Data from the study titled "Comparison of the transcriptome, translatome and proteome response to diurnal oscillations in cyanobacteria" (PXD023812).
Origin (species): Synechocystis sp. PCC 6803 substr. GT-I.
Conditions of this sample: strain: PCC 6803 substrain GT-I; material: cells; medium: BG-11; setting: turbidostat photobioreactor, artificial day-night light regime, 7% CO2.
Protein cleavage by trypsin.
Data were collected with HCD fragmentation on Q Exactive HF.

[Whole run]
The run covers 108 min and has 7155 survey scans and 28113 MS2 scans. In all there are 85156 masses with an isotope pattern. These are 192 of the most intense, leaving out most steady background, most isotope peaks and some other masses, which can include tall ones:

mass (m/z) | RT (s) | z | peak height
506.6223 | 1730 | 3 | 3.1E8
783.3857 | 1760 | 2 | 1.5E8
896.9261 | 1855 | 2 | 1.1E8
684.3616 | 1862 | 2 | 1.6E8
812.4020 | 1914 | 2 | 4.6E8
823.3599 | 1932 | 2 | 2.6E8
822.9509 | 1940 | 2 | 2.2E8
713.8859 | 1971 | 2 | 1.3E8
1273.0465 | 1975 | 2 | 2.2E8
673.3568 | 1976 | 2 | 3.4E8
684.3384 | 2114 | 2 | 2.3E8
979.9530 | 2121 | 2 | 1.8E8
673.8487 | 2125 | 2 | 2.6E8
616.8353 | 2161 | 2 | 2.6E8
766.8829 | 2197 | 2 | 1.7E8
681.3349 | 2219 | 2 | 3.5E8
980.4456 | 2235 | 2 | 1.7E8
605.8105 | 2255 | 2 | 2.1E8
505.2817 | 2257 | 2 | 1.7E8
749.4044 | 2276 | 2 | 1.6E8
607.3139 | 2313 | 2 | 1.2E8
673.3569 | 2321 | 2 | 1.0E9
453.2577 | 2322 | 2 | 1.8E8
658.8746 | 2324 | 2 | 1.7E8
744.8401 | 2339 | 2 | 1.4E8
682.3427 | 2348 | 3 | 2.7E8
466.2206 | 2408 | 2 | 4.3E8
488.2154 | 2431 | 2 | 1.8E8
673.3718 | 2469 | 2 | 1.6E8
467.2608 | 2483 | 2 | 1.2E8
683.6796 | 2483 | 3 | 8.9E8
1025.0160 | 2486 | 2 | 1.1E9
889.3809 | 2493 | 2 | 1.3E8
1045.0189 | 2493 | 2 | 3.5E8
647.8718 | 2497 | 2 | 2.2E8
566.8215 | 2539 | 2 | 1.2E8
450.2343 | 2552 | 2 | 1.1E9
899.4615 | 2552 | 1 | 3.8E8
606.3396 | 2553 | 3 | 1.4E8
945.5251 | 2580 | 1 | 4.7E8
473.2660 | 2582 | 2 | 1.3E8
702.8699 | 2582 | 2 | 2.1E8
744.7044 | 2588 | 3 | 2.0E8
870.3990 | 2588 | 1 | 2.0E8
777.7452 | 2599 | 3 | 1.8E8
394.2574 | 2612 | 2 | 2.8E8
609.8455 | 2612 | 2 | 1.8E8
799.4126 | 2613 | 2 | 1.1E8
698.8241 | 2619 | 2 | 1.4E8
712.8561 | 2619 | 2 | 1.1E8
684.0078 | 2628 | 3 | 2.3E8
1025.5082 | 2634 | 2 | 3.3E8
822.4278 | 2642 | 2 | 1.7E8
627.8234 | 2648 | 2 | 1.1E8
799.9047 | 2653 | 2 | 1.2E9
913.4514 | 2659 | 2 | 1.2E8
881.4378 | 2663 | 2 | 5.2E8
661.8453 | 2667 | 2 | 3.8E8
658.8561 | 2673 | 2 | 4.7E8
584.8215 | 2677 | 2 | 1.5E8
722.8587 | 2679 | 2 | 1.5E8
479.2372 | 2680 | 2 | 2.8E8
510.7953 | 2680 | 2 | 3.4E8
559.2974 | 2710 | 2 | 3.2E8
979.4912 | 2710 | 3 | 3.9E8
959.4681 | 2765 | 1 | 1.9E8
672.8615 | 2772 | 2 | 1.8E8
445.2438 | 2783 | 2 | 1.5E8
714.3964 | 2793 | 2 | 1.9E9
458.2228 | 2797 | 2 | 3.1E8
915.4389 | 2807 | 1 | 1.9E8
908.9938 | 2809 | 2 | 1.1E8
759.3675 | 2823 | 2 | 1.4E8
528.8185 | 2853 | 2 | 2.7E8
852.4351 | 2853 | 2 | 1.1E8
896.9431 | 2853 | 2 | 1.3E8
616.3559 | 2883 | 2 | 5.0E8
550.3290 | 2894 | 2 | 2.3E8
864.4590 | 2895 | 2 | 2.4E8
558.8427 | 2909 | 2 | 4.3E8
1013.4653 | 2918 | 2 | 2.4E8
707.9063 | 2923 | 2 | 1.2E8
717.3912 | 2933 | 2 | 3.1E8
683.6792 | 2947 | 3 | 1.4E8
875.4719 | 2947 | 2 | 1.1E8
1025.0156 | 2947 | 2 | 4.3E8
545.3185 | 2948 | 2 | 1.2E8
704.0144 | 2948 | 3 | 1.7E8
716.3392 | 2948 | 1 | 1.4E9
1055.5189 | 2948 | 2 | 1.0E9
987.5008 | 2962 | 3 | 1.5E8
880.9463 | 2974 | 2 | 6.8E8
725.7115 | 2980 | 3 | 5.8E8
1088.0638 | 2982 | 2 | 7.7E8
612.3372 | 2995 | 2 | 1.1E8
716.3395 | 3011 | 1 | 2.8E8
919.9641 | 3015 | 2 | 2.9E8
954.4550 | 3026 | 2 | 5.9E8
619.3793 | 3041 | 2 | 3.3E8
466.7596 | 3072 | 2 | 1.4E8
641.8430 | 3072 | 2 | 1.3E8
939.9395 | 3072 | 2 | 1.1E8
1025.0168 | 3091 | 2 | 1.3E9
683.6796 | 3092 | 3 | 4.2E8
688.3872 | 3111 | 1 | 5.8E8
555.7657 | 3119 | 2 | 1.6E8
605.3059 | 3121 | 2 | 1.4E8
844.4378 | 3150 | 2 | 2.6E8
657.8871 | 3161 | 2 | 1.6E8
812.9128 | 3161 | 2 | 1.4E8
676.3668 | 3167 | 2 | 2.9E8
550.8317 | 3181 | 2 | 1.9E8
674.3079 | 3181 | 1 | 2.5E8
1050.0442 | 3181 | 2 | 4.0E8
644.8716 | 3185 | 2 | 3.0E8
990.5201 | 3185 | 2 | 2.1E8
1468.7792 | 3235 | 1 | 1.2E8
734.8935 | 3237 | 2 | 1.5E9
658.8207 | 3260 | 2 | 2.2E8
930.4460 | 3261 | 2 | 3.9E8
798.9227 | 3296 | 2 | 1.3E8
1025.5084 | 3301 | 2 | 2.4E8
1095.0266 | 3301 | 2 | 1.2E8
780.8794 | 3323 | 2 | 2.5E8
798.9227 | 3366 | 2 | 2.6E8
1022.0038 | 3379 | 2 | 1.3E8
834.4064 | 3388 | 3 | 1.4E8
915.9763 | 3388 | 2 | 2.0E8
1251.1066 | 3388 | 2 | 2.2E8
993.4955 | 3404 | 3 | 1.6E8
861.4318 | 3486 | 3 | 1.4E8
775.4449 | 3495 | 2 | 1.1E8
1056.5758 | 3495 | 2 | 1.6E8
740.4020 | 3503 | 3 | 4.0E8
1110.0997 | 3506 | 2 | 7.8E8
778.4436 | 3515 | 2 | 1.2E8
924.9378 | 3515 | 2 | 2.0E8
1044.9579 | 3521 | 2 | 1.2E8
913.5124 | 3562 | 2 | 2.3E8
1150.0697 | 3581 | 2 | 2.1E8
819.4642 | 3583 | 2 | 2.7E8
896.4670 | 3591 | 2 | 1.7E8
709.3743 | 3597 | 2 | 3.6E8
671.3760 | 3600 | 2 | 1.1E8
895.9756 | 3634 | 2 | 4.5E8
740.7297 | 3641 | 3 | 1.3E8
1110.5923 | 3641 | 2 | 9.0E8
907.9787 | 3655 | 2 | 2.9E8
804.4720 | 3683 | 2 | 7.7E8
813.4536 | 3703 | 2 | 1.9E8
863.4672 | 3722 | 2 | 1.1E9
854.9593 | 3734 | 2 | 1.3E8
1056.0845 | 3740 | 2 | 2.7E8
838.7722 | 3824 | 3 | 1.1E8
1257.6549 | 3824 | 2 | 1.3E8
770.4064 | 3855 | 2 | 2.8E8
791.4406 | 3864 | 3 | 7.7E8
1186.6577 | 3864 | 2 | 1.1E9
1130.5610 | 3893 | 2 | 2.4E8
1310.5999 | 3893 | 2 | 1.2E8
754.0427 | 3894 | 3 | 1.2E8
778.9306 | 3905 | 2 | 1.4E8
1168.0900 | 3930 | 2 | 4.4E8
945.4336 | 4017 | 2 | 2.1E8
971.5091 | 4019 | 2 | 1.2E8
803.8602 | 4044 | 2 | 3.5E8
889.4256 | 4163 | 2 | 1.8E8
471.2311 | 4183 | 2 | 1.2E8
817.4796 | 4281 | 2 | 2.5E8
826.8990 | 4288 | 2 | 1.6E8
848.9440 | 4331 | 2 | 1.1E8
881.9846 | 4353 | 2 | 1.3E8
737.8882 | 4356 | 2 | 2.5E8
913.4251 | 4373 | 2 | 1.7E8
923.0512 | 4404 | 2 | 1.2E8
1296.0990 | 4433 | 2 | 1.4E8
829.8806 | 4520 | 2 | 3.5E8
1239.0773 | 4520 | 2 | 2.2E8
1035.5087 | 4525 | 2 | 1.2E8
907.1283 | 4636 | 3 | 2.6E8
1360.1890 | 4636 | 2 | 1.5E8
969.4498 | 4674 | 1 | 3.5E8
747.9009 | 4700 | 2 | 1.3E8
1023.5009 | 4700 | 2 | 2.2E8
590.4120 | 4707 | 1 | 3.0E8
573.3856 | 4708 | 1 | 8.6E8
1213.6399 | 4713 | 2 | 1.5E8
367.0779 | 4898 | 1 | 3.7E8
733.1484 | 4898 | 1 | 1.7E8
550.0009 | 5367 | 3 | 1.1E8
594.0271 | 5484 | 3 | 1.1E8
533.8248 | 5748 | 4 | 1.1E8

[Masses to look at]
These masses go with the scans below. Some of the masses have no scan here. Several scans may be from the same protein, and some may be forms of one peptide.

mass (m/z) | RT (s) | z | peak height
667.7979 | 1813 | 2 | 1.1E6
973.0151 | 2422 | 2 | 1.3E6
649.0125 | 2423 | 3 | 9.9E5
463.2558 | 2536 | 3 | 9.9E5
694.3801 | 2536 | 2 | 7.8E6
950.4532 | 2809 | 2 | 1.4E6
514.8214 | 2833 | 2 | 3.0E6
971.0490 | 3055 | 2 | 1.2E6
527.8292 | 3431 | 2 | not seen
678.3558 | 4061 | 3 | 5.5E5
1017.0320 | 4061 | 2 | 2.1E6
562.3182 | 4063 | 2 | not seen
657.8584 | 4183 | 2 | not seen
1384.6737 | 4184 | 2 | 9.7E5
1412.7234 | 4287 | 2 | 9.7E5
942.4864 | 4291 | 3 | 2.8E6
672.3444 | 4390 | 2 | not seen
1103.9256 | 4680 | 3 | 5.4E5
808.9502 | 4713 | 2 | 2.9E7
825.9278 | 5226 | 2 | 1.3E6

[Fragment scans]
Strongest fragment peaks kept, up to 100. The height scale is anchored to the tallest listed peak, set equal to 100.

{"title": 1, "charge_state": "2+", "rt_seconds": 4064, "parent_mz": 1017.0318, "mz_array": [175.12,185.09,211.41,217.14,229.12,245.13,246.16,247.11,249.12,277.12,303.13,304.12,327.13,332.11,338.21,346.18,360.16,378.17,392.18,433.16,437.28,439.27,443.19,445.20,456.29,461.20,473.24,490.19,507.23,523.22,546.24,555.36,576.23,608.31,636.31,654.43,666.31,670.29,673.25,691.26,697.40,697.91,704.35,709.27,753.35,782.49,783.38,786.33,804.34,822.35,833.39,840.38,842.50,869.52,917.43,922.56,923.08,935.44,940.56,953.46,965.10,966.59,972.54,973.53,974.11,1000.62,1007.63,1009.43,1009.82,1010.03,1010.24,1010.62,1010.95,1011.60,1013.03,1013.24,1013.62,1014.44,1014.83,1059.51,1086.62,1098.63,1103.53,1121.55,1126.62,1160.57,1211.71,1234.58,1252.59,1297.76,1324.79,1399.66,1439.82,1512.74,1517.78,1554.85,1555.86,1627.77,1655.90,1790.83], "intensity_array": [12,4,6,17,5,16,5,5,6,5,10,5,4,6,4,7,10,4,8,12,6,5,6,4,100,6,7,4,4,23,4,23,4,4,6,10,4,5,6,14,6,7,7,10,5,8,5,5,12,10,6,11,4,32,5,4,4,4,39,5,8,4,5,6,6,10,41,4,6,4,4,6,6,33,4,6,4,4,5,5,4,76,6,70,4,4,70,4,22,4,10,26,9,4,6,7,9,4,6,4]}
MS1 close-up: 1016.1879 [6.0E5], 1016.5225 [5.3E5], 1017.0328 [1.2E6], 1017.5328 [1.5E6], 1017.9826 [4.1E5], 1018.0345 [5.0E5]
Proposed peptides:
1. EFTTDDILSAASQVVPLAR	near certain, 99%
Source protein: Uncharacterized AAA domain-containing protein ycf46 (ycf46, Q55174)
What each peak is:
175.12 → y1
229.12 → DI internal
246.16 → y2
249.12 → a2
277.12 → b2
332.11 → TDD internal
360.16 → b3-H2O
378.17 → b3
433.16 → TTDD internal
439.27 → y4-NH3
445.20 → TDDI internal
456.29 → y4
461.20 → b4-H2O
555.36 → y5
576.23 → b5-H2O
654.43 → y6
691.26 → b6-H2O
709.27 → b6
782.49 → y7
804.34 → b7-H2O
822.35 → b7
869.52 → y8
917.43 → b8-H2O
935.44 → b8
940.56 → y9
1011.60 → y10
1098.63 → y11
1211.71 → y12
1324.79 → y13
1439.82 → y14
1554.85 → y15
1555.86 → y15 isotope
1655.90 → y16
Apparently also in the isolation window: MIYDIFMPALSSTMTEGK (2+), giving b2 245.13, b4 523.22, b5 636.31, y6 666.31, y7 753.35, b6 783.38, y8 840.38, y9 953.46, y11 1121.55, y12 1252.59, y13 1399.66, y14 1512.74, y15 1627.77, y16 1790.83

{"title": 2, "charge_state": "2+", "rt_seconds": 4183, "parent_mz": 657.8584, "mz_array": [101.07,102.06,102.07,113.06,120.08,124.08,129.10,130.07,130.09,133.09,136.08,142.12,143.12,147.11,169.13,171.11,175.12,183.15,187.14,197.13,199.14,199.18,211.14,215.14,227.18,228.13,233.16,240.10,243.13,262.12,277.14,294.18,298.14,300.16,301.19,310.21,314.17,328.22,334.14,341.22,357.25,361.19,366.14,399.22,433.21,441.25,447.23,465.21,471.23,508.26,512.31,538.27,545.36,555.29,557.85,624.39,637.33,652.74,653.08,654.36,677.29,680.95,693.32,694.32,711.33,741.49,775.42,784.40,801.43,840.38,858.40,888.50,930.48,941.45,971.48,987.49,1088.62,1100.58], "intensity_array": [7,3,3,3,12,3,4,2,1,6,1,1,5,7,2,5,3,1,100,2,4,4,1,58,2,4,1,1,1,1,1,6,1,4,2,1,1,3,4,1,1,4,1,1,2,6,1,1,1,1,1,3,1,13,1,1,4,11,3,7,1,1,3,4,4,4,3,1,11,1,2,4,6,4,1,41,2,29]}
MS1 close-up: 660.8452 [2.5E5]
Proposed peptides:
1. TLIGEFVNFFK	near certain, 99%
Source protein: Slr0871 protein (slr0871, P73767)
What each peak is:
102.06 → immonium E
120.08 → immonium F
129.10 → y1-H2O
130.09 → y1-NH3
143.12 → IG-CO internal
147.11 → y1
171.11 → IG internal
187.14 → a2
197.13 → b2-H2O
199.18 → LI-CO internal
215.14 → b2
227.18 → LI internal
262.12 → NF internal
294.18 → y2
300.16 → IGE internal
310.21 → b3-H2O
328.22 → b3
334.14 → GEF internal
361.19 → FVN internal
433.21 → GEFV internal
441.25 → y3
447.23 → IGEF internal
508.26 → FVNF internal
538.27 → y4-NH3
555.29 → y4
637.33 → y5-NH3
654.36 → y5
784.40 → y6-NH3
801.43 → y6
930.48 → y7
987.49 → y8
1100.58 → y9

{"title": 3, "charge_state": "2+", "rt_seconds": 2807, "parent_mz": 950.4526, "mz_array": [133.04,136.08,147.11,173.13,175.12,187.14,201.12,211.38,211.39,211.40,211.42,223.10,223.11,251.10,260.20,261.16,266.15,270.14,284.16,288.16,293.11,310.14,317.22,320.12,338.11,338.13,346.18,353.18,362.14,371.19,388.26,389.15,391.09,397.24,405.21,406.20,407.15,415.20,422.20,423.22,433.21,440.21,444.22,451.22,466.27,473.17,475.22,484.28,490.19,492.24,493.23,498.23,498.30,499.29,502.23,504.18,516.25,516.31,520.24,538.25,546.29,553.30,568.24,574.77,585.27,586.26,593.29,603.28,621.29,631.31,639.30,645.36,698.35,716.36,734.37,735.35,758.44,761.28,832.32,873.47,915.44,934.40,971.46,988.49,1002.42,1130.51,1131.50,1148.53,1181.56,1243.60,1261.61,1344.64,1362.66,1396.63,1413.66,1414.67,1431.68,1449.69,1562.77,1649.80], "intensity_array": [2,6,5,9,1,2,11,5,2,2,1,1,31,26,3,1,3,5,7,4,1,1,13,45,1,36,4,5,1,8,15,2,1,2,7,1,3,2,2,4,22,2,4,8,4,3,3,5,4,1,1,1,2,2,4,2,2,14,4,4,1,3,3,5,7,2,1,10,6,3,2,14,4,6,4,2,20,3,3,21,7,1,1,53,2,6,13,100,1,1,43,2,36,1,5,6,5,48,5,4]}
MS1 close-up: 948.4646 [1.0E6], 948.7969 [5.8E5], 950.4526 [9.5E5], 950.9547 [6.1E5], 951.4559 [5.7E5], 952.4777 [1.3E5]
Proposed peptides:
1. SYSLSTLC(cam)N(deam)DIEQAGLK	near certain, 99%
Source protein: Slr1618 protein (slr1618, P72896)
What each peak is:
133.04 → immonium C(cam)
136.08 → immonium Y
147.11 → y1
173.13 → SL-CO internal
201.12 → SL internal
223.11 → a2
251.10 → b2
260.20 → y2
270.14 → SLS-H2O internal
288.16 → SLS internal
310.14 → a3
317.22 → y3
320.12 → b3-H2O
338.13 → b3
353.18 → IEQ-H2O internal
371.19 → IEQ internal
388.26 → y4
389.15 → LC(cam)N(deam) internal
391.09 → C(cam)N(deam)D internal
423.22 → a4
433.21 → b4-H2O
451.22 → b4
490.19 → TLC(cam)N(deam) internal
499.29 → y5-NH3
504.18 → LC(cam)N(deam)D internal
516.31 → y5
520.24 → b5-H2O
538.25 → b5
574.77 → y10(2+)
621.29 → b6-H2O
631.31 → y11(2+)
639.30 → b6
645.36 → y6
734.37 → b7-H2O
758.44 → y7
873.47 → y8
971.46 → y9-NH3
988.49 → y9
1130.51 → y10-H2O
1131.50 → y10-NH3
1148.53 → y10
1243.60 → y11-H2O
1261.61 → y11
1344.64 → y12-H2O
1362.66 → y12
1431.68 → y13-H2O
1449.69 → y13
1562.77 → y14
1649.80 → y15

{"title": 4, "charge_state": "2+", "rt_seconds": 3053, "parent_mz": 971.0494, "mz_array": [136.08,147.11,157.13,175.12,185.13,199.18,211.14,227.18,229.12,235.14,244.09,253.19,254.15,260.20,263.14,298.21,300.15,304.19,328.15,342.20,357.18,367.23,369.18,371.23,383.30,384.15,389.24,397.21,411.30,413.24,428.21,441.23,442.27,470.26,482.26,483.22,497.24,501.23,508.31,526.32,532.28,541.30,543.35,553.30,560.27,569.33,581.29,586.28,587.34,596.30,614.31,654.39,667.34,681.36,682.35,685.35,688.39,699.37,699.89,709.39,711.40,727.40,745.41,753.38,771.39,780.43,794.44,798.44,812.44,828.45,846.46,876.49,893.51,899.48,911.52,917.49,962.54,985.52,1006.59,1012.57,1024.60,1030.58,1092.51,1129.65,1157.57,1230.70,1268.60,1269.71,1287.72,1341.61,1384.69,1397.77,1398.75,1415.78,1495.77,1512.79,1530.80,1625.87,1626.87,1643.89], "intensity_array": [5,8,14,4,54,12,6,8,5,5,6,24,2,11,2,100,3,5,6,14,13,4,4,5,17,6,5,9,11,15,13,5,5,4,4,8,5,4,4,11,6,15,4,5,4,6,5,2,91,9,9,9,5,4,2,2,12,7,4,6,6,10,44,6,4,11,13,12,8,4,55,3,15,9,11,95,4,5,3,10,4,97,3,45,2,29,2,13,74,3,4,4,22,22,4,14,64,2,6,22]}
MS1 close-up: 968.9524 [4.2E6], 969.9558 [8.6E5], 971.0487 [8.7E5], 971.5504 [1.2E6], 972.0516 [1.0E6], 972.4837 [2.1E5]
Proposed peptides:
1. LAIIDQGTVIATGTPTELK	near certain, 99%
Source protein: ABC transporter (sll0759, Q55619)
What each peak is:
147.11 → y1
157.13 → a2
185.13 → b2
199.18 → II-CO internal
227.18 → II internal
229.12 → ID internal
244.09 → DQ internal
260.20 → y2
298.21 → b3
300.15 → TPT internal
328.15 → PTE internal
342.20 → IID internal
357.18 → IDQ internal
371.23 → y3-H2O
383.30 → a4
389.24 → y3
411.30 → b4
413.24 → AIID internal
441.23 → PTEL internal
470.26 → IIDQ internal
508.31 → b5-H2O
526.32 → b5
569.33 → y5-H2O
587.34 → y5
654.39 → b6
688.39 → y6
711.40 → b7
727.40 → y7-H2O
745.41 → y7
794.44 → b8-H2O
812.44 → b8
828.45 → y8-H2O
846.46 → y8
893.51 → b9-H2O
899.48 → y9-H2O
911.52 → b9
917.49 → y9
962.54 → precursor-NH3(2+)
1006.59 → b10-H2O
1012.57 → y10-H2O
1024.60 → b10
1030.58 → y10
1129.65 → y11
1230.70 → y12
1269.71 → y13-H2O
1287.72 → y13
1397.77 → y14-H2O
1398.75 → y14-NH3
1415.78 → y14
1512.79 → y15-H2O
1530.80 → y15
1625.87 → y16-H2O
1626.87 → y16-NH3
1643.89 → y16

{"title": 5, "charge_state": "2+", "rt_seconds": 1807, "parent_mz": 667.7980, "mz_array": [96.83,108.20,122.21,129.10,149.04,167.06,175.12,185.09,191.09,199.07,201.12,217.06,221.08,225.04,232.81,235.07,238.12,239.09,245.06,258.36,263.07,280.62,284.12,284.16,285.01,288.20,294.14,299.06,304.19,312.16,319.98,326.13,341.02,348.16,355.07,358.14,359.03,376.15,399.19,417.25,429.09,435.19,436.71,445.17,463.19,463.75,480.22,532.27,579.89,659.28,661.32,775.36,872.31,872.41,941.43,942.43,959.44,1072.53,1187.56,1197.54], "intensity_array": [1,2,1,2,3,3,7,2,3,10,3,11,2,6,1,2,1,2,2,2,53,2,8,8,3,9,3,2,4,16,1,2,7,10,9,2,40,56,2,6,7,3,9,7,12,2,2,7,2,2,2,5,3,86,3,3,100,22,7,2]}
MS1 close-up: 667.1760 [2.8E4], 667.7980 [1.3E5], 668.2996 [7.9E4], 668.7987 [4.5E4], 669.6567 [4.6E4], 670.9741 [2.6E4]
Proposed peptides:
1. M(ox)DISPNEDELR	near certain, 99%
Source protein: Magnesium-protoporphyrin IX monomethyl ester [oxidative] cyclase 1 (acsF1, P72584)
What each peak is:
175.12 → y1
185.09 → SP internal
199.07 → b2-CH4SO
201.12 → IS internal
235.07 → a2
245.06 → b2-H2O
263.07 → b2
288.20 → y2
312.16 → b3-CH4SO
348.16 → a3
358.14 → b3-H2O
376.15 → b3
399.19 → b4-CH4SO
417.25 → y3
435.19 → a4
436.71 → y7(2+)
445.17 → b4-H2O
463.19 → b4
480.22 → y8(2+)
532.27 → y4
659.28 → precursor-NH3(2+)
661.32 → y5
775.36 → y6
872.41 → y7
941.43 → y8-H2O
959.44 → y8
1072.53 → y9
1187.56 → y10

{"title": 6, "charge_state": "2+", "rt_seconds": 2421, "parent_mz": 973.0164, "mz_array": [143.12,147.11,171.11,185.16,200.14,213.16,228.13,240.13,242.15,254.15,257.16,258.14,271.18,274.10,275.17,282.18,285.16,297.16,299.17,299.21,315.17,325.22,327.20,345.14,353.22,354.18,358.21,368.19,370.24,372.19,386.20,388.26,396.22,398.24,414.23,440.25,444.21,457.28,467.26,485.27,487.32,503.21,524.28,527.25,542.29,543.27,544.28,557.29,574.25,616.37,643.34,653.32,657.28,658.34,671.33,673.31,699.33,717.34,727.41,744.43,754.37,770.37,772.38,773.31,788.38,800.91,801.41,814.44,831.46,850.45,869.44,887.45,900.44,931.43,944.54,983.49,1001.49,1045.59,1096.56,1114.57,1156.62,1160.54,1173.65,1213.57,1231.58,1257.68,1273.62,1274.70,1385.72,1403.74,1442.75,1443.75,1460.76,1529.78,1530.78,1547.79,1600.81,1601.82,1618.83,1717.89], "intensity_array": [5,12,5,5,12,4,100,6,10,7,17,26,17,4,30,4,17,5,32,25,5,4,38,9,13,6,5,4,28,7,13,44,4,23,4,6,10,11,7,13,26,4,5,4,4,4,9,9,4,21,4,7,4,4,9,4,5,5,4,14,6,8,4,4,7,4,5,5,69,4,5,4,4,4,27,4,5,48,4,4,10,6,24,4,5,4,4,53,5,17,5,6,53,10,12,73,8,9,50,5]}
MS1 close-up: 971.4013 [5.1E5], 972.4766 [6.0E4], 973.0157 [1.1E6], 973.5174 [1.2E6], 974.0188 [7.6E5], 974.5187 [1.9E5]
Proposed peptides:
1. GGIVASGETQTLSQEVIQK	near certain, 99%
Source protein: High-affinity branched-chain amino acid transport ATP-binding protein (braG or livF, Q55753)
What each peak is:
143.12 → GI-CO internal
147.11 → y1
171.11 → GI internal
185.16 → IV-CO internal
200.14 → a3
213.16 → IV internal
228.13 → b3
242.15 → IQ internal
257.16 → y2-H2O
258.14 → y2-NH3
274.10 → SGE internal
275.17 → y2
299.21 → a4
315.17 → VASG internal
327.20 → b4
345.14 → SQE internal
370.24 → y3-H2O
388.26 → y3
398.24 → b5
444.21 → SQEV internal
457.28 → a6
467.26 → b6-H2O
485.27 → b6
487.32 → y4
524.28 → b7-H2O
542.29 → b7
616.37 → y5
643.34 → a8
653.32 → b8-H2O
671.33 → b8
744.43 → y6
754.37 → b9-H2O
772.38 → b9
800.91 → y15-H2O(2+)
801.41 → y15-H2O(2+) isotope
814.44 → y7-NH3
831.46 → y7
850.45 → y16-H2O(2+)
900.44 → b10
944.54 → y8
983.49 → b11-H2O
1001.49 → b11
1045.59 → y9
1096.56 → b12-H2O
1114.57 → b12
1156.62 → y10-NH3
1173.65 → y10
1257.68 → y11-NH3
1274.70 → y11
1385.72 → y12-H2O
1403.74 → y12
1442.75 → y13-H2O
1443.75 → y13-H2O isotope
1460.76 → y13
1529.78 → y14-H2O
1530.78 → y14-H2O isotope
1547.79 → y14
1600.81 → y15-H2O
1601.82 → y15-H2O isotope
1618.83 → y15
1717.89 → y16

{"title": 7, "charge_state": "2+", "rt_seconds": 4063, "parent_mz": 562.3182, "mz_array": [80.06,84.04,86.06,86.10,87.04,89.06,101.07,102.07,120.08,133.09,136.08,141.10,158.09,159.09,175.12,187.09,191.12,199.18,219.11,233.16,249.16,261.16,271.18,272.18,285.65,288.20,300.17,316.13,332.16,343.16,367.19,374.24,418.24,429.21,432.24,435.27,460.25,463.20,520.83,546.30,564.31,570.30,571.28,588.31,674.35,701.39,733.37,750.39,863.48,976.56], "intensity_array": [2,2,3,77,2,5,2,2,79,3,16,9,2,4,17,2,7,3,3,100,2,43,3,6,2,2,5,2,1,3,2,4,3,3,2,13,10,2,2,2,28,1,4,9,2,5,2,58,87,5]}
Proposed peptides:
1. FILWEFLR	near certain, 99%
Source protein: ABC transporter (sll0759, Q55619)
What each peak is:
84.04 → immonium E-H2O
86.10 → immonium L/I
120.08 → immonium F
158.09 → y1-NH3
159.09 → immonium W
175.12 → y1
233.16 → a2
261.16 → b2
271.18 → y2-NH3
272.18 → LW-CO internal
288.20 → y2
300.17 → LW internal
316.13 → WE internal
367.19 → y5-NH3(2+)
374.24 → b3
418.24 → y3-NH3
429.21 → LWE internal
432.24 → y6(2+)
435.27 → y3
463.20 → WEF internal
546.30 → y4-H2O
564.31 → y4
733.37 → y5-NH3
750.39 → y5
863.48 → y6
976.56 → y7

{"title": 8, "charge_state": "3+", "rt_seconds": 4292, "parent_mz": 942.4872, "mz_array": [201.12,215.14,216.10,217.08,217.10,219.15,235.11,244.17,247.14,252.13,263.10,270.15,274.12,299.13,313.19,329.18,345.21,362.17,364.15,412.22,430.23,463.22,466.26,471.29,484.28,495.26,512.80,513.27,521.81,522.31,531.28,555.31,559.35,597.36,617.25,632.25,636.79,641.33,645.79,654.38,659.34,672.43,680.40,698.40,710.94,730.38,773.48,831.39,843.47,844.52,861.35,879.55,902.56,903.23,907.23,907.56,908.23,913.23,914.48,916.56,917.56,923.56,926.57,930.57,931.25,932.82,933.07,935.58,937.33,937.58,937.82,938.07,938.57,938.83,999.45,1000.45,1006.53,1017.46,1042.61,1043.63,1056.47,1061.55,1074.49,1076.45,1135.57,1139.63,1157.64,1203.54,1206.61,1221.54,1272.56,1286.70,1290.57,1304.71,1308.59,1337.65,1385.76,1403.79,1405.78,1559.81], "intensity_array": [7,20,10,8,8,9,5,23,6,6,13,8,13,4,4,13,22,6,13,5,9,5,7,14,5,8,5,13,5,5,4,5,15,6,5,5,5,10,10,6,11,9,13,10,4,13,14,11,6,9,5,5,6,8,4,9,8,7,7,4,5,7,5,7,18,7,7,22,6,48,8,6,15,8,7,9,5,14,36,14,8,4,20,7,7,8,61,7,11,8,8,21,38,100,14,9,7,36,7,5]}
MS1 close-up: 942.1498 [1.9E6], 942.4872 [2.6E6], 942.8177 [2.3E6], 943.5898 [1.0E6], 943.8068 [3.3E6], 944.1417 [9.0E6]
Proposed peptides:
1. TINTTQGDWGFSIVFDTPATLTLTPK at M+1	near certain, 99%
Source protein: Sll0588 protein (sll0588, Q55862)
What each peak is:
201.12 → SI internal
215.14 → b2
216.10 → NT internal
217.08 → DT internal
217.10 → FS-H2O internal
219.15 → VF-CO internal
235.11 → FS internal
244.17 → y2
247.14 → VF internal
252.13 → TPA-H2O internal
263.10 → FD internal
270.15 → TPA internal
329.18 → b3
345.21 → y3
362.17 → VFD internal
364.15 → FDT internal
412.22 → b4-H2O
430.23 → b4
463.22 → VFDT internal
471.29 → y9(2+)
484.28 → PATLT internal
512.80 → y10-H2O(2+)
513.27 → b5-H2O
521.81 → y10(2+)
531.28 → b5
559.35 → y5
597.36 → PATLTL internal
641.33 → b6-H2O
659.34 → b6
672.43 → y6
773.48 → y7
831.39 → b8
844.52 → y8
923.56 → y9-H2O
999.45 → b9-H2O
1000.45 → b9-NH3
1017.46 → b9
1042.61 → y10
1056.47 → b10-H2O
1074.49 → b10
1139.63 → y11-H2O
1157.64 → y11
1203.54 → b11-H2O
1286.70 → y12-H2O
1290.57 → b12-H2O
1304.71 → y12
1308.59 → b12
1385.76 → y13-H2O

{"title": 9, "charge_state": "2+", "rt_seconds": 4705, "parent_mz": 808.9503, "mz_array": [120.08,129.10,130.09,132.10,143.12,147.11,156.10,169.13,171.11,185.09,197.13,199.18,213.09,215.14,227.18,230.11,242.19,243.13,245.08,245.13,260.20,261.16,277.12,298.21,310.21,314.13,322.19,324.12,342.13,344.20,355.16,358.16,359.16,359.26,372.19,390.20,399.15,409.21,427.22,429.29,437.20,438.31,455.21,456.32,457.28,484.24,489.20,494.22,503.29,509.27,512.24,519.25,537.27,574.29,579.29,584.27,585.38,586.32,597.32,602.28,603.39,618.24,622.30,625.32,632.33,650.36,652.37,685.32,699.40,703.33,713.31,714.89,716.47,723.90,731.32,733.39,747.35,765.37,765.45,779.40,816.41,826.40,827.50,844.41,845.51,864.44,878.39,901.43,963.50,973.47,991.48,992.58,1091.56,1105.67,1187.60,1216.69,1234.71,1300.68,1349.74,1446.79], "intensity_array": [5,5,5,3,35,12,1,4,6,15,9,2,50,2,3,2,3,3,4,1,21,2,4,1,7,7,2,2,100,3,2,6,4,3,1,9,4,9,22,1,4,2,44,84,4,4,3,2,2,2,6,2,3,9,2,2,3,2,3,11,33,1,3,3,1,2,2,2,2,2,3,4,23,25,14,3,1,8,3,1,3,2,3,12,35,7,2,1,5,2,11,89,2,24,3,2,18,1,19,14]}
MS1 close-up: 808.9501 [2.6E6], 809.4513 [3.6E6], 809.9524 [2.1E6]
Proposed peptides:
1. GIPDEIFELFPVLK	near certain, 99%
Source protein: High-affinity branched-chain amino acid transport ATP-binding protein (braG or livF, Q55753)
What each peak is:
120.08 → immonium F
129.10 → y1-H2O
130.09 → y1-NH3
143.12 → a2
147.11 → y1
169.13 → PV-CO internal
171.11 → b2
185.09 → PD-CO internal
197.13 → PV internal
213.09 → PD internal
215.14 → EI-CO internal
242.19 → y2-H2O
243.13 → EI internal
245.08 → DE internal
245.13 → FP internal
260.20 → y2
261.16 → IF internal
277.12 → FE internal
310.21 → PVL internal
324.12 → PDE-H2O internal
342.13 → PDE internal
344.20 → FPV internal
358.16 → DEI internal
359.26 → y3
372.19 → EIF-H2O internal
390.20 → EIF internal
438.31 → y4-H2O
455.21 → IPDE internal
456.32 → y4
457.28 → LFPV internal
484.24 → a5
494.22 → b5-H2O
503.29 → IFEL internal
512.24 → b5
519.25 → EIFE internal
537.27 → FELF internal
597.32 → a6
602.28 → PDEIF internal
603.39 → y5
625.32 → b6
714.89 → y12-H2O(2+)
716.47 → y6
723.90 → y12(2+)
731.32 → PDEIFE internal
827.50 → y7-H2O
845.51 → y7
901.43 → b8
992.58 → y8
1105.67 → y9
1216.69 → y10-H2O
1234.71 → y10
1349.74 → y11
1446.79 → y12

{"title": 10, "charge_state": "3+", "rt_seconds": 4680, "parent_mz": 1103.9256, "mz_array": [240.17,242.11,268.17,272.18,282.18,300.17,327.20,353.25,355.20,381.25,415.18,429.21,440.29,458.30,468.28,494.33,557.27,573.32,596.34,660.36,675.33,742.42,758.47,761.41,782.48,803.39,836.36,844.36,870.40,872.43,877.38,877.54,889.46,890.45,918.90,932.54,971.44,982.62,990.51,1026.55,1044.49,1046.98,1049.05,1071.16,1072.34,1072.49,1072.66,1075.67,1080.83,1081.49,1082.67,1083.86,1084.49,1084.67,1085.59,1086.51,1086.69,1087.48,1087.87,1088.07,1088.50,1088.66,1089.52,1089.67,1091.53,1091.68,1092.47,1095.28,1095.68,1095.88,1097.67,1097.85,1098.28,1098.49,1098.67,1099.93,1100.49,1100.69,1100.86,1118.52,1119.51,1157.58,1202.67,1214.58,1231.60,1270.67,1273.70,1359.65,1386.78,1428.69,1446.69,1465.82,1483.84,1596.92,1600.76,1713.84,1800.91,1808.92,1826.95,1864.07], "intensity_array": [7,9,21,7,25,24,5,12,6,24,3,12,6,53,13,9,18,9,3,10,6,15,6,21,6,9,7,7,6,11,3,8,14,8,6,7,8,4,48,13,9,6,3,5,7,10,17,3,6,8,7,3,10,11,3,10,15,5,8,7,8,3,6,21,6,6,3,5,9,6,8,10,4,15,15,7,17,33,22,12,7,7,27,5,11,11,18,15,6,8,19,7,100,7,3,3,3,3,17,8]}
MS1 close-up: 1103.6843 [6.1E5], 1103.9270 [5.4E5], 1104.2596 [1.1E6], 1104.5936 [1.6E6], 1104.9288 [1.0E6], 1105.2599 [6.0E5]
Proposed peptides:
1. LWEQPSETFLQSPGLLPLAVLTQTSDPTLK	near certain, 99%
Source protein: Slr5082 protein (slr5082, Q6ZEP8)
What each peak is:
242.11 → SPG internal
268.17 → PGL internal
272.18 → a2
282.18 → PLA internal
300.17 → b2
355.20 → SPGL internal
381.25 → PGLL internal
415.18 → PSET internal
429.21 → b3
440.29 → y4-H2O
458.30 → y4
494.33 → PLAVL internal
557.27 → b4
573.32 → y5
660.36 → y6
675.33 → PSETFL internal
742.42 → y14(2+)
761.41 → y7
870.40 → b7
872.43 → y8-NH3
889.46 → y8
932.54 → y18(2+)
971.44 → b8
990.51 → y9
1085.59 → y10-H2O
1100.49 → b9-H2O
1118.52 → b9
1202.67 → y11
1214.58 → b10-NH3
1231.60 → b10
1273.70 → y12
1359.65 → b11
1386.78 → y13
1428.69 → b12-H2O
1446.69 → b12
1465.82 → y14-H2O
1483.84 → y14
1596.92 → y15
1600.76 → b14
1713.84 → b15
1808.92 → b16-H2O
1826.95 → b16
1864.07 → y18

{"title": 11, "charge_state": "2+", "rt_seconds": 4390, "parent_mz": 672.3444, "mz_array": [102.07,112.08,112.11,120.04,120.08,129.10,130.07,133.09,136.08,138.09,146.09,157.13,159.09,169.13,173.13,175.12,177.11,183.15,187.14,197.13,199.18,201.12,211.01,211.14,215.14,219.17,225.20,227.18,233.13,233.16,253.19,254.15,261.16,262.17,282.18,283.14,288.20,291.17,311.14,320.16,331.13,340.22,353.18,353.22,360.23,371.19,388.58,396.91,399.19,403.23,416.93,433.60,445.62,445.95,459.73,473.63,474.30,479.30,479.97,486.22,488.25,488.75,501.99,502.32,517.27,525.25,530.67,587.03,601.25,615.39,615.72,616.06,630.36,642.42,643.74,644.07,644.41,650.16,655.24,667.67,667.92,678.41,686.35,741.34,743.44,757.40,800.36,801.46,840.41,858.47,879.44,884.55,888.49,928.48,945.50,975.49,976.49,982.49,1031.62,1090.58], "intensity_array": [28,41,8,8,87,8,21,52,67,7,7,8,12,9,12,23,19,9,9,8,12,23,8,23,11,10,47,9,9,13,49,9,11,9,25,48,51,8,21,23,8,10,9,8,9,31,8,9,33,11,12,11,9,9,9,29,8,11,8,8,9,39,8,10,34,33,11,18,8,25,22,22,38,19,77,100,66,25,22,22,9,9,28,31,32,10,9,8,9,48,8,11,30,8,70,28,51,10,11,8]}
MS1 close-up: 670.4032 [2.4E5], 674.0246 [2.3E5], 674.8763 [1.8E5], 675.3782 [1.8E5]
Proposed peptides:
1. (pyro)-QSSLSDLLNDLR	near certain, 99%
Source protein: Slr6015 protein (slr6015, Q6YRT0)
What each peak is:
175.12 → y1
288.20 → y2
371.19 → a4
399.19 → b4
403.23 → y3
486.22 → b5
517.27 → y4
601.25 → b6
630.36 → y5
743.44 → y6
858.47 → y7
928.48 → y8-NH3
945.50 → y8

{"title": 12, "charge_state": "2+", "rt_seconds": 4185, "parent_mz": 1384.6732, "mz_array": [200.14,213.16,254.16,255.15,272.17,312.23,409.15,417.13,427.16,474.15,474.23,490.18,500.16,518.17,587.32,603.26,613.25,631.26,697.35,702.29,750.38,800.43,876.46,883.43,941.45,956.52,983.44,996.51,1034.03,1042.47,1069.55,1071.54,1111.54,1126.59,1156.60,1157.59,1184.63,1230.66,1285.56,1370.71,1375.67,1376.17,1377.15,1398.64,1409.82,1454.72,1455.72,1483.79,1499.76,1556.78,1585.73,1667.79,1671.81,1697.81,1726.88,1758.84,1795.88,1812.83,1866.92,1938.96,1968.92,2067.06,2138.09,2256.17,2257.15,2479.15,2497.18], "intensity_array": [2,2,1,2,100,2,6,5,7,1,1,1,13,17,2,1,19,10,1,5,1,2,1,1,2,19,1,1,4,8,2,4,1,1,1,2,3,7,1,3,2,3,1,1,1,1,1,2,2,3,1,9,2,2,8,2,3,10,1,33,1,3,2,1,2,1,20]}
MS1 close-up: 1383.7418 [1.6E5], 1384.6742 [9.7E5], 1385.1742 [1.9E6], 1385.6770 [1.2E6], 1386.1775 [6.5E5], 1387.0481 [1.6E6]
Proposed peptides:
1. C(pyrocam)LC(cam)TLAKPDGGELWIDGVNVLSDPR	likely, 75%
2. something unlisted	long shot, 25%
Source protein: ABC transporter (sll0759, Q55619), if the peptide is right
What each peak is:
200.14 → AK internal
213.16 → VL internal
254.16 → y2-H2O
255.15 → y2-NH3
272.17 → y2
417.13 → b3
474.23 → y4
490.18 → a4
500.16 → b4-H2O
518.17 → b4
587.32 → y5
603.26 → a5
613.25 → b5-H2O
631.26 → b5
702.29 → b6
800.43 → y7
956.52 → y9
1034.03 → y19(2+)
1042.47 → b9
1069.55 → y20(2+)
1071.54 → y10
1184.63 → y11
1285.56 → b12
1370.71 → y12
1375.67 → precursor-H2O(2+)
1376.17 → precursor-NH3(2+)
1398.64 → b13
1483.79 → y13
1697.81 → b15
1726.88 → y16
1812.83 → b16
1938.96 → y18
1968.92 → b18
2067.06 → y19
2138.09 → y20
2479.15 → b23-H2O
2497.18 → b23

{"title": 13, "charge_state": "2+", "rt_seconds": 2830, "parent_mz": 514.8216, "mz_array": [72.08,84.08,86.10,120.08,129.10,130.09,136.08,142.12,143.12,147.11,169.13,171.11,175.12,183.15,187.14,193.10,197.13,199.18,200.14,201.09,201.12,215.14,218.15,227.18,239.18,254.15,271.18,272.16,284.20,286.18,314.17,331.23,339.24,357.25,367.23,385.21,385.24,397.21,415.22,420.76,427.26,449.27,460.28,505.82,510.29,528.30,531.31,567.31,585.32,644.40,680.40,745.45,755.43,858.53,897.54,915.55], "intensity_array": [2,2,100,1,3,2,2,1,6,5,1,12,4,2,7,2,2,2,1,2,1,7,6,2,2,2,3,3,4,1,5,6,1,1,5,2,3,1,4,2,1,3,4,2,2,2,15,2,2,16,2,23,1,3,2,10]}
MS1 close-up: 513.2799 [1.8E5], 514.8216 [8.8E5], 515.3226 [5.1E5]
Proposed peptides:
1. LGLTIAEIAK	near certain, 99%
Source protein: Slr5082 protein (slr5082, Q6ZEP8)
What each peak is:
84.08 → immonium K-NH3
86.10 → immonium L/I
129.10 → y1-H2O
130.09 → y1-NH3
143.12 → a2
147.11 → y1
171.11 → b2
187.14 → LT-CO internal
197.13 → LT-H2O internal
200.14 → y2-H2O
201.09 → AE internal
201.12 → y2-NH3
215.14 → LT internal
218.15 → y2
254.15 → GLT-H2O internal
272.16 → GLT internal
284.20 → b3
286.18 → TIA internal
314.17 → IAE internal
331.23 → y3
357.25 → a4
367.23 → b4-H2O
385.21 → AEIA internal
385.24 → b4
415.22 → TIAE internal
420.76 → y8-H2O(2+)
427.26 → IAEI internal
449.27 → y9-H2O(2+)
460.28 → y4
505.82 → precursor-H2O(2+)
531.31 → y5
644.40 → y6
680.40 → b7-H2O
745.45 → y7
858.53 → y8
897.54 → y9-H2O
915.55 → y9

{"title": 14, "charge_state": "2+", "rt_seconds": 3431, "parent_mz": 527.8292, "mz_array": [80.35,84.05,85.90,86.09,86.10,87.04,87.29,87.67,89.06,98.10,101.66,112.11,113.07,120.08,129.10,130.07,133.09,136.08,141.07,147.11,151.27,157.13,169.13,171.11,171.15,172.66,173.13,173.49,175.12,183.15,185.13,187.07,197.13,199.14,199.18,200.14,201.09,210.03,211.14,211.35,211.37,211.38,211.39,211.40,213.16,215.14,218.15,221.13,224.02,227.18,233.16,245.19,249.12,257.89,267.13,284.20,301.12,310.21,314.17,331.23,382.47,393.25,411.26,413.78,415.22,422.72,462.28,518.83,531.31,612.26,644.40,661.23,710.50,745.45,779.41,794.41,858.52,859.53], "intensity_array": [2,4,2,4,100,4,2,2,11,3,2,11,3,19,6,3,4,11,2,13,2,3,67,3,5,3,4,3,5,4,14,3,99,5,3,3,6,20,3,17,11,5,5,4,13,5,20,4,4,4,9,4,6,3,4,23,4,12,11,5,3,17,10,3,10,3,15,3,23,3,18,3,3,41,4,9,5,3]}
Compared with scan 13, the neutral mass is about 26.02 Da heavier. Shared peaks include that scan's y1, y2, y3, y5, y6 and y7. Moved by the same mass: that scan's b2 to 197.13, b3 to 310.21, b4 to 411.26.
Proposed peptides:
1. (+26)-LGLTIAEIAK	very likely, 85%
2. something unlisted	long shot, 15%
Source protein: Slr5082 protein (slr5082, Q6ZEP8)
What each peak is:
84.05 → immonium E-H2O
86.10 → immonium L/I
112.11 → a1
129.10 → y1-H2O
147.11 → y1
157.13 → IA-CO internal
169.13 → a2
171.11 → GL internal
185.13 → IA internal
197.13 → b2
200.14 → y2-H2O
201.09 → AE internal
215.14 → LT internal
218.15 → y2
310.21 → b3
314.17 → IAE internal
331.23 → y3
393.25 → b4-H2O
411.26 → b4
415.22 → TIAE internal
518.83 → precursor-H2O(2+)
531.31 → y5
644.40 → y6
745.45 → y7

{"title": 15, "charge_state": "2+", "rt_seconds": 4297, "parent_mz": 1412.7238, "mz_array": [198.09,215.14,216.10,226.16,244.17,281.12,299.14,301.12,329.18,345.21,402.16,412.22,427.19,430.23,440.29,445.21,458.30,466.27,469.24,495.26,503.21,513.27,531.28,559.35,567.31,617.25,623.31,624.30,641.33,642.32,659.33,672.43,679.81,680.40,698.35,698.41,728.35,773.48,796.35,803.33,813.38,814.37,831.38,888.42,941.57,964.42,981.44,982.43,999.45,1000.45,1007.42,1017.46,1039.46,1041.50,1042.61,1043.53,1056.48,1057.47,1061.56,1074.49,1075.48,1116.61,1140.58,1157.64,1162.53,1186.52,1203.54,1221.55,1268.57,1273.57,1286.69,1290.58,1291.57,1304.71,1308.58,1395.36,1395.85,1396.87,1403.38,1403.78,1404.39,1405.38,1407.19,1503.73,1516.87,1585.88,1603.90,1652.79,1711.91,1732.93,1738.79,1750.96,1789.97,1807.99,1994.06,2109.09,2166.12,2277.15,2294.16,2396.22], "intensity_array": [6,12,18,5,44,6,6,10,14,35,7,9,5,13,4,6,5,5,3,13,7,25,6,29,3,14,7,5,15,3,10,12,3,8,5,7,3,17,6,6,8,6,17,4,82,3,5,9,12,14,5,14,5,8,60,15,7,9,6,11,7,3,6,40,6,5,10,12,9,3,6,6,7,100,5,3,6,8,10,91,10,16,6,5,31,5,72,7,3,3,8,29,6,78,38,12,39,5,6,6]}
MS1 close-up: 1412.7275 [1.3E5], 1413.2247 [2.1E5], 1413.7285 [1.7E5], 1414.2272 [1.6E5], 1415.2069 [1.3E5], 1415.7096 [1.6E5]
Proposed peptides:
1. TINTTQGDWGFSIVFDTPATLTLTPK	near certain, 99%
Source protein: Sll0588 protein (sll0588, Q55862)
What each peak is:
198.09 → NT-H2O internal
215.14 → b2
216.10 → NT internal
226.16 → y2-H2O
244.17 → y2
301.12 → QGD internal
329.18 → b3
345.21 → y3
402.16 → TQGD internal
412.22 → b4-H2O
430.23 → b4
440.29 → y4-H2O
445.21 → NTTQ internal
458.30 → y4
513.27 → b5-H2O
531.28 → b5
559.35 → y5
641.33 → b6-H2O
659.33 → b6
672.43 → y6
698.35 → b7-H2O
773.48 → y7
813.38 → b8-H2O
831.38 → b8
941.57 → y9
999.45 → b9-H2O
1000.45 → b9-NH3
1017.46 → b9
1042.61 → y10
1056.48 → b10-H2O
1074.49 → b10
1157.64 → y11
1203.54 → b11-H2O
1221.55 → b11
1286.69 → y12-H2O
1290.58 → b12-H2O
1291.57 → b12-H2O isotope
1304.71 → y12
1308.58 → b12
1403.78 → y13
1516.87 → y14
1585.88 → y15-H2O
1603.90 → y15
1750.96 → y16
1789.97 → y17-H2O
1807.99 → y17
1994.06 → y18
2109.09 → y19
2166.12 → y20
2277.15 → y21-NH3
2294.16 → y21

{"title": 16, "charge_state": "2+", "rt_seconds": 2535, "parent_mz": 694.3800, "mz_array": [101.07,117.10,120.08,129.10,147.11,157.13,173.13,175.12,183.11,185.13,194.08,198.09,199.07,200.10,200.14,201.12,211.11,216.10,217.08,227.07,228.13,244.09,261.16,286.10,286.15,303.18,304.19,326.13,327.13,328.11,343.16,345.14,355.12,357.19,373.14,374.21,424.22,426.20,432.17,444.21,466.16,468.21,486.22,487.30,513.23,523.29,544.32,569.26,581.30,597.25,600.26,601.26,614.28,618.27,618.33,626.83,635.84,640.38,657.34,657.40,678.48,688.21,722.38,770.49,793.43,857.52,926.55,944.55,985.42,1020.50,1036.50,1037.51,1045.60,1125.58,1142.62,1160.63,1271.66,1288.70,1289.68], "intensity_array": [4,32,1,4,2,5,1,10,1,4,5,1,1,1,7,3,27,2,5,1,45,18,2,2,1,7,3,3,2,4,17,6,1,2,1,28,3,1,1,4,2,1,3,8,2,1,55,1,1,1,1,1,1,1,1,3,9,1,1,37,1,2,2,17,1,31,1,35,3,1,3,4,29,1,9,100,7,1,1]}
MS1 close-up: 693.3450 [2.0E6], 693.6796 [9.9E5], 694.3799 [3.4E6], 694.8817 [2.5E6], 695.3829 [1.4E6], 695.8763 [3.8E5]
Proposed peptides:
1. VQDTSSLLGIAQR	near certain, 99%
Source protein: Slr1104 protein (slr1104, P72748)
What each peak is:
101.07 → immonium Q
157.13 → IA-CO internal
173.13 → SL-CO internal
175.12 → y1
183.11 → SL-H2O internal
185.13 → IA internal
199.07 → DT-H2O internal
200.10 → AQ internal
200.14 → a2
201.12 → SL internal
211.11 → b2-NH3
216.10 → QD-CO internal
217.08 → DT internal
228.13 → b2
244.09 → QD internal
286.15 → y2-NH3
303.18 → y2
326.13 → b3-NH3
327.13 → QDT-H2O internal
343.16 → b3
345.14 → QDT internal
357.19 → y3-NH3
374.21 → y3
426.20 → b4-H2O
432.17 → QDTS internal
444.21 → b4
487.30 → y4
513.23 → b5-H2O
544.32 → y5
600.26 → b6-H2O
618.27 → b6
635.84 → y12-H2O(2+)
640.38 → y6-NH3
657.40 → y6
770.49 → y7
857.52 → y8
926.55 → y9-H2O
944.55 → y9
1045.60 → y10
1142.62 → y11-H2O
1160.63 → y11
1271.66 → y12-NH3
1288.70 → y12

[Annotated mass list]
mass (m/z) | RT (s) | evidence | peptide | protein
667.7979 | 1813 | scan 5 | M(ox)DISPNEDELR | acsF1
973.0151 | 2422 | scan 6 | GGIVASGETQTLSQEVIQK | braG or livF
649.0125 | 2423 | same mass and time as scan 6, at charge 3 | GGIVASGETQTLSQEVIQK | braG or livF
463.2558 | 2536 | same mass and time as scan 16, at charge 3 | VQDTSSLLGIAQR | Slr1104 protein (P72748)
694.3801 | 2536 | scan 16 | VQDTSSLLGIAQR | Slr1104 protein (P72748)
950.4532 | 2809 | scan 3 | SYSLSTLC(cam)N(deam)DIEQAGLK | Slr1618 protein (P72896)
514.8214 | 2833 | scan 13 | LGLTIAEIAK | Slr5082 protein (Q6ZEP8)
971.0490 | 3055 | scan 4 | LAIIDQGTVIATGTPTELK | ABC transporter (Q55619)
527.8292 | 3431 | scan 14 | (+26)-LGLTIAEIAK | Slr5082 protein (Q6ZEP8)
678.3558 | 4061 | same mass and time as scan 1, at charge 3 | EFTTDDILSAASQVVPLAR | ycf46
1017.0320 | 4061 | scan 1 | EFTTDDILSAASQVVPLAR | ycf46
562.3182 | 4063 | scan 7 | FILWEFLR | ABC transporter (Q55619)
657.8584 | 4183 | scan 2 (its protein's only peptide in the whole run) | TLIGEFVNFFK | Slr0871 protein (P73767) (rests on one peptide)
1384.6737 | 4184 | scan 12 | C(pyrocam)LC(cam)TLAKPDGGELWIDGVNVLSDPR (uncertain) | ABC transporter (Q55619), if the peptide is right
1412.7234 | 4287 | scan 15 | TINTTQGDWGFSIVFDTPATLTLTPK | Sll0588 protein (Q55862)
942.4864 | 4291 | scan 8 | TINTTQGDWGFSIVFDTPATLTLTPK at M+1 | Sll0588 protein (Q55862)
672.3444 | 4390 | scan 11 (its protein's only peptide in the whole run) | (pyro)-QSSLSDLLNDLR | Slr6015 protein (Q6YRT0) (rests on one peptide)
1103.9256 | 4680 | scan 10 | LWEQPSETFLQSPGLLPLAVLTQTSDPTLK | Slr5082 protein (Q6ZEP8)
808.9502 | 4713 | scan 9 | GIPDEIFELFPVLK | braG or livF
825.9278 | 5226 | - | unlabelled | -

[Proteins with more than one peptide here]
- Scans 4 and 7: 2 peptides of ABC transporter (sll0759, Q55619). These scans cover residues 178-185 and 211-229 of its 347 residues. Scan 12 may belong here too.
- Scans 6 and 9: 2 peptides of High-affinity branched-chain amino acid transport ATP-binding protein (braG or livF, Q55753). These scans cover residues 129-142 and 227-245 of its 249 residues.
- Scans 10, 13 and 14: 2 peptides of Slr5082 protein (slr5082, Q6ZEP8). These scans cover residues 122-151 and 249-258 of its 276 residues.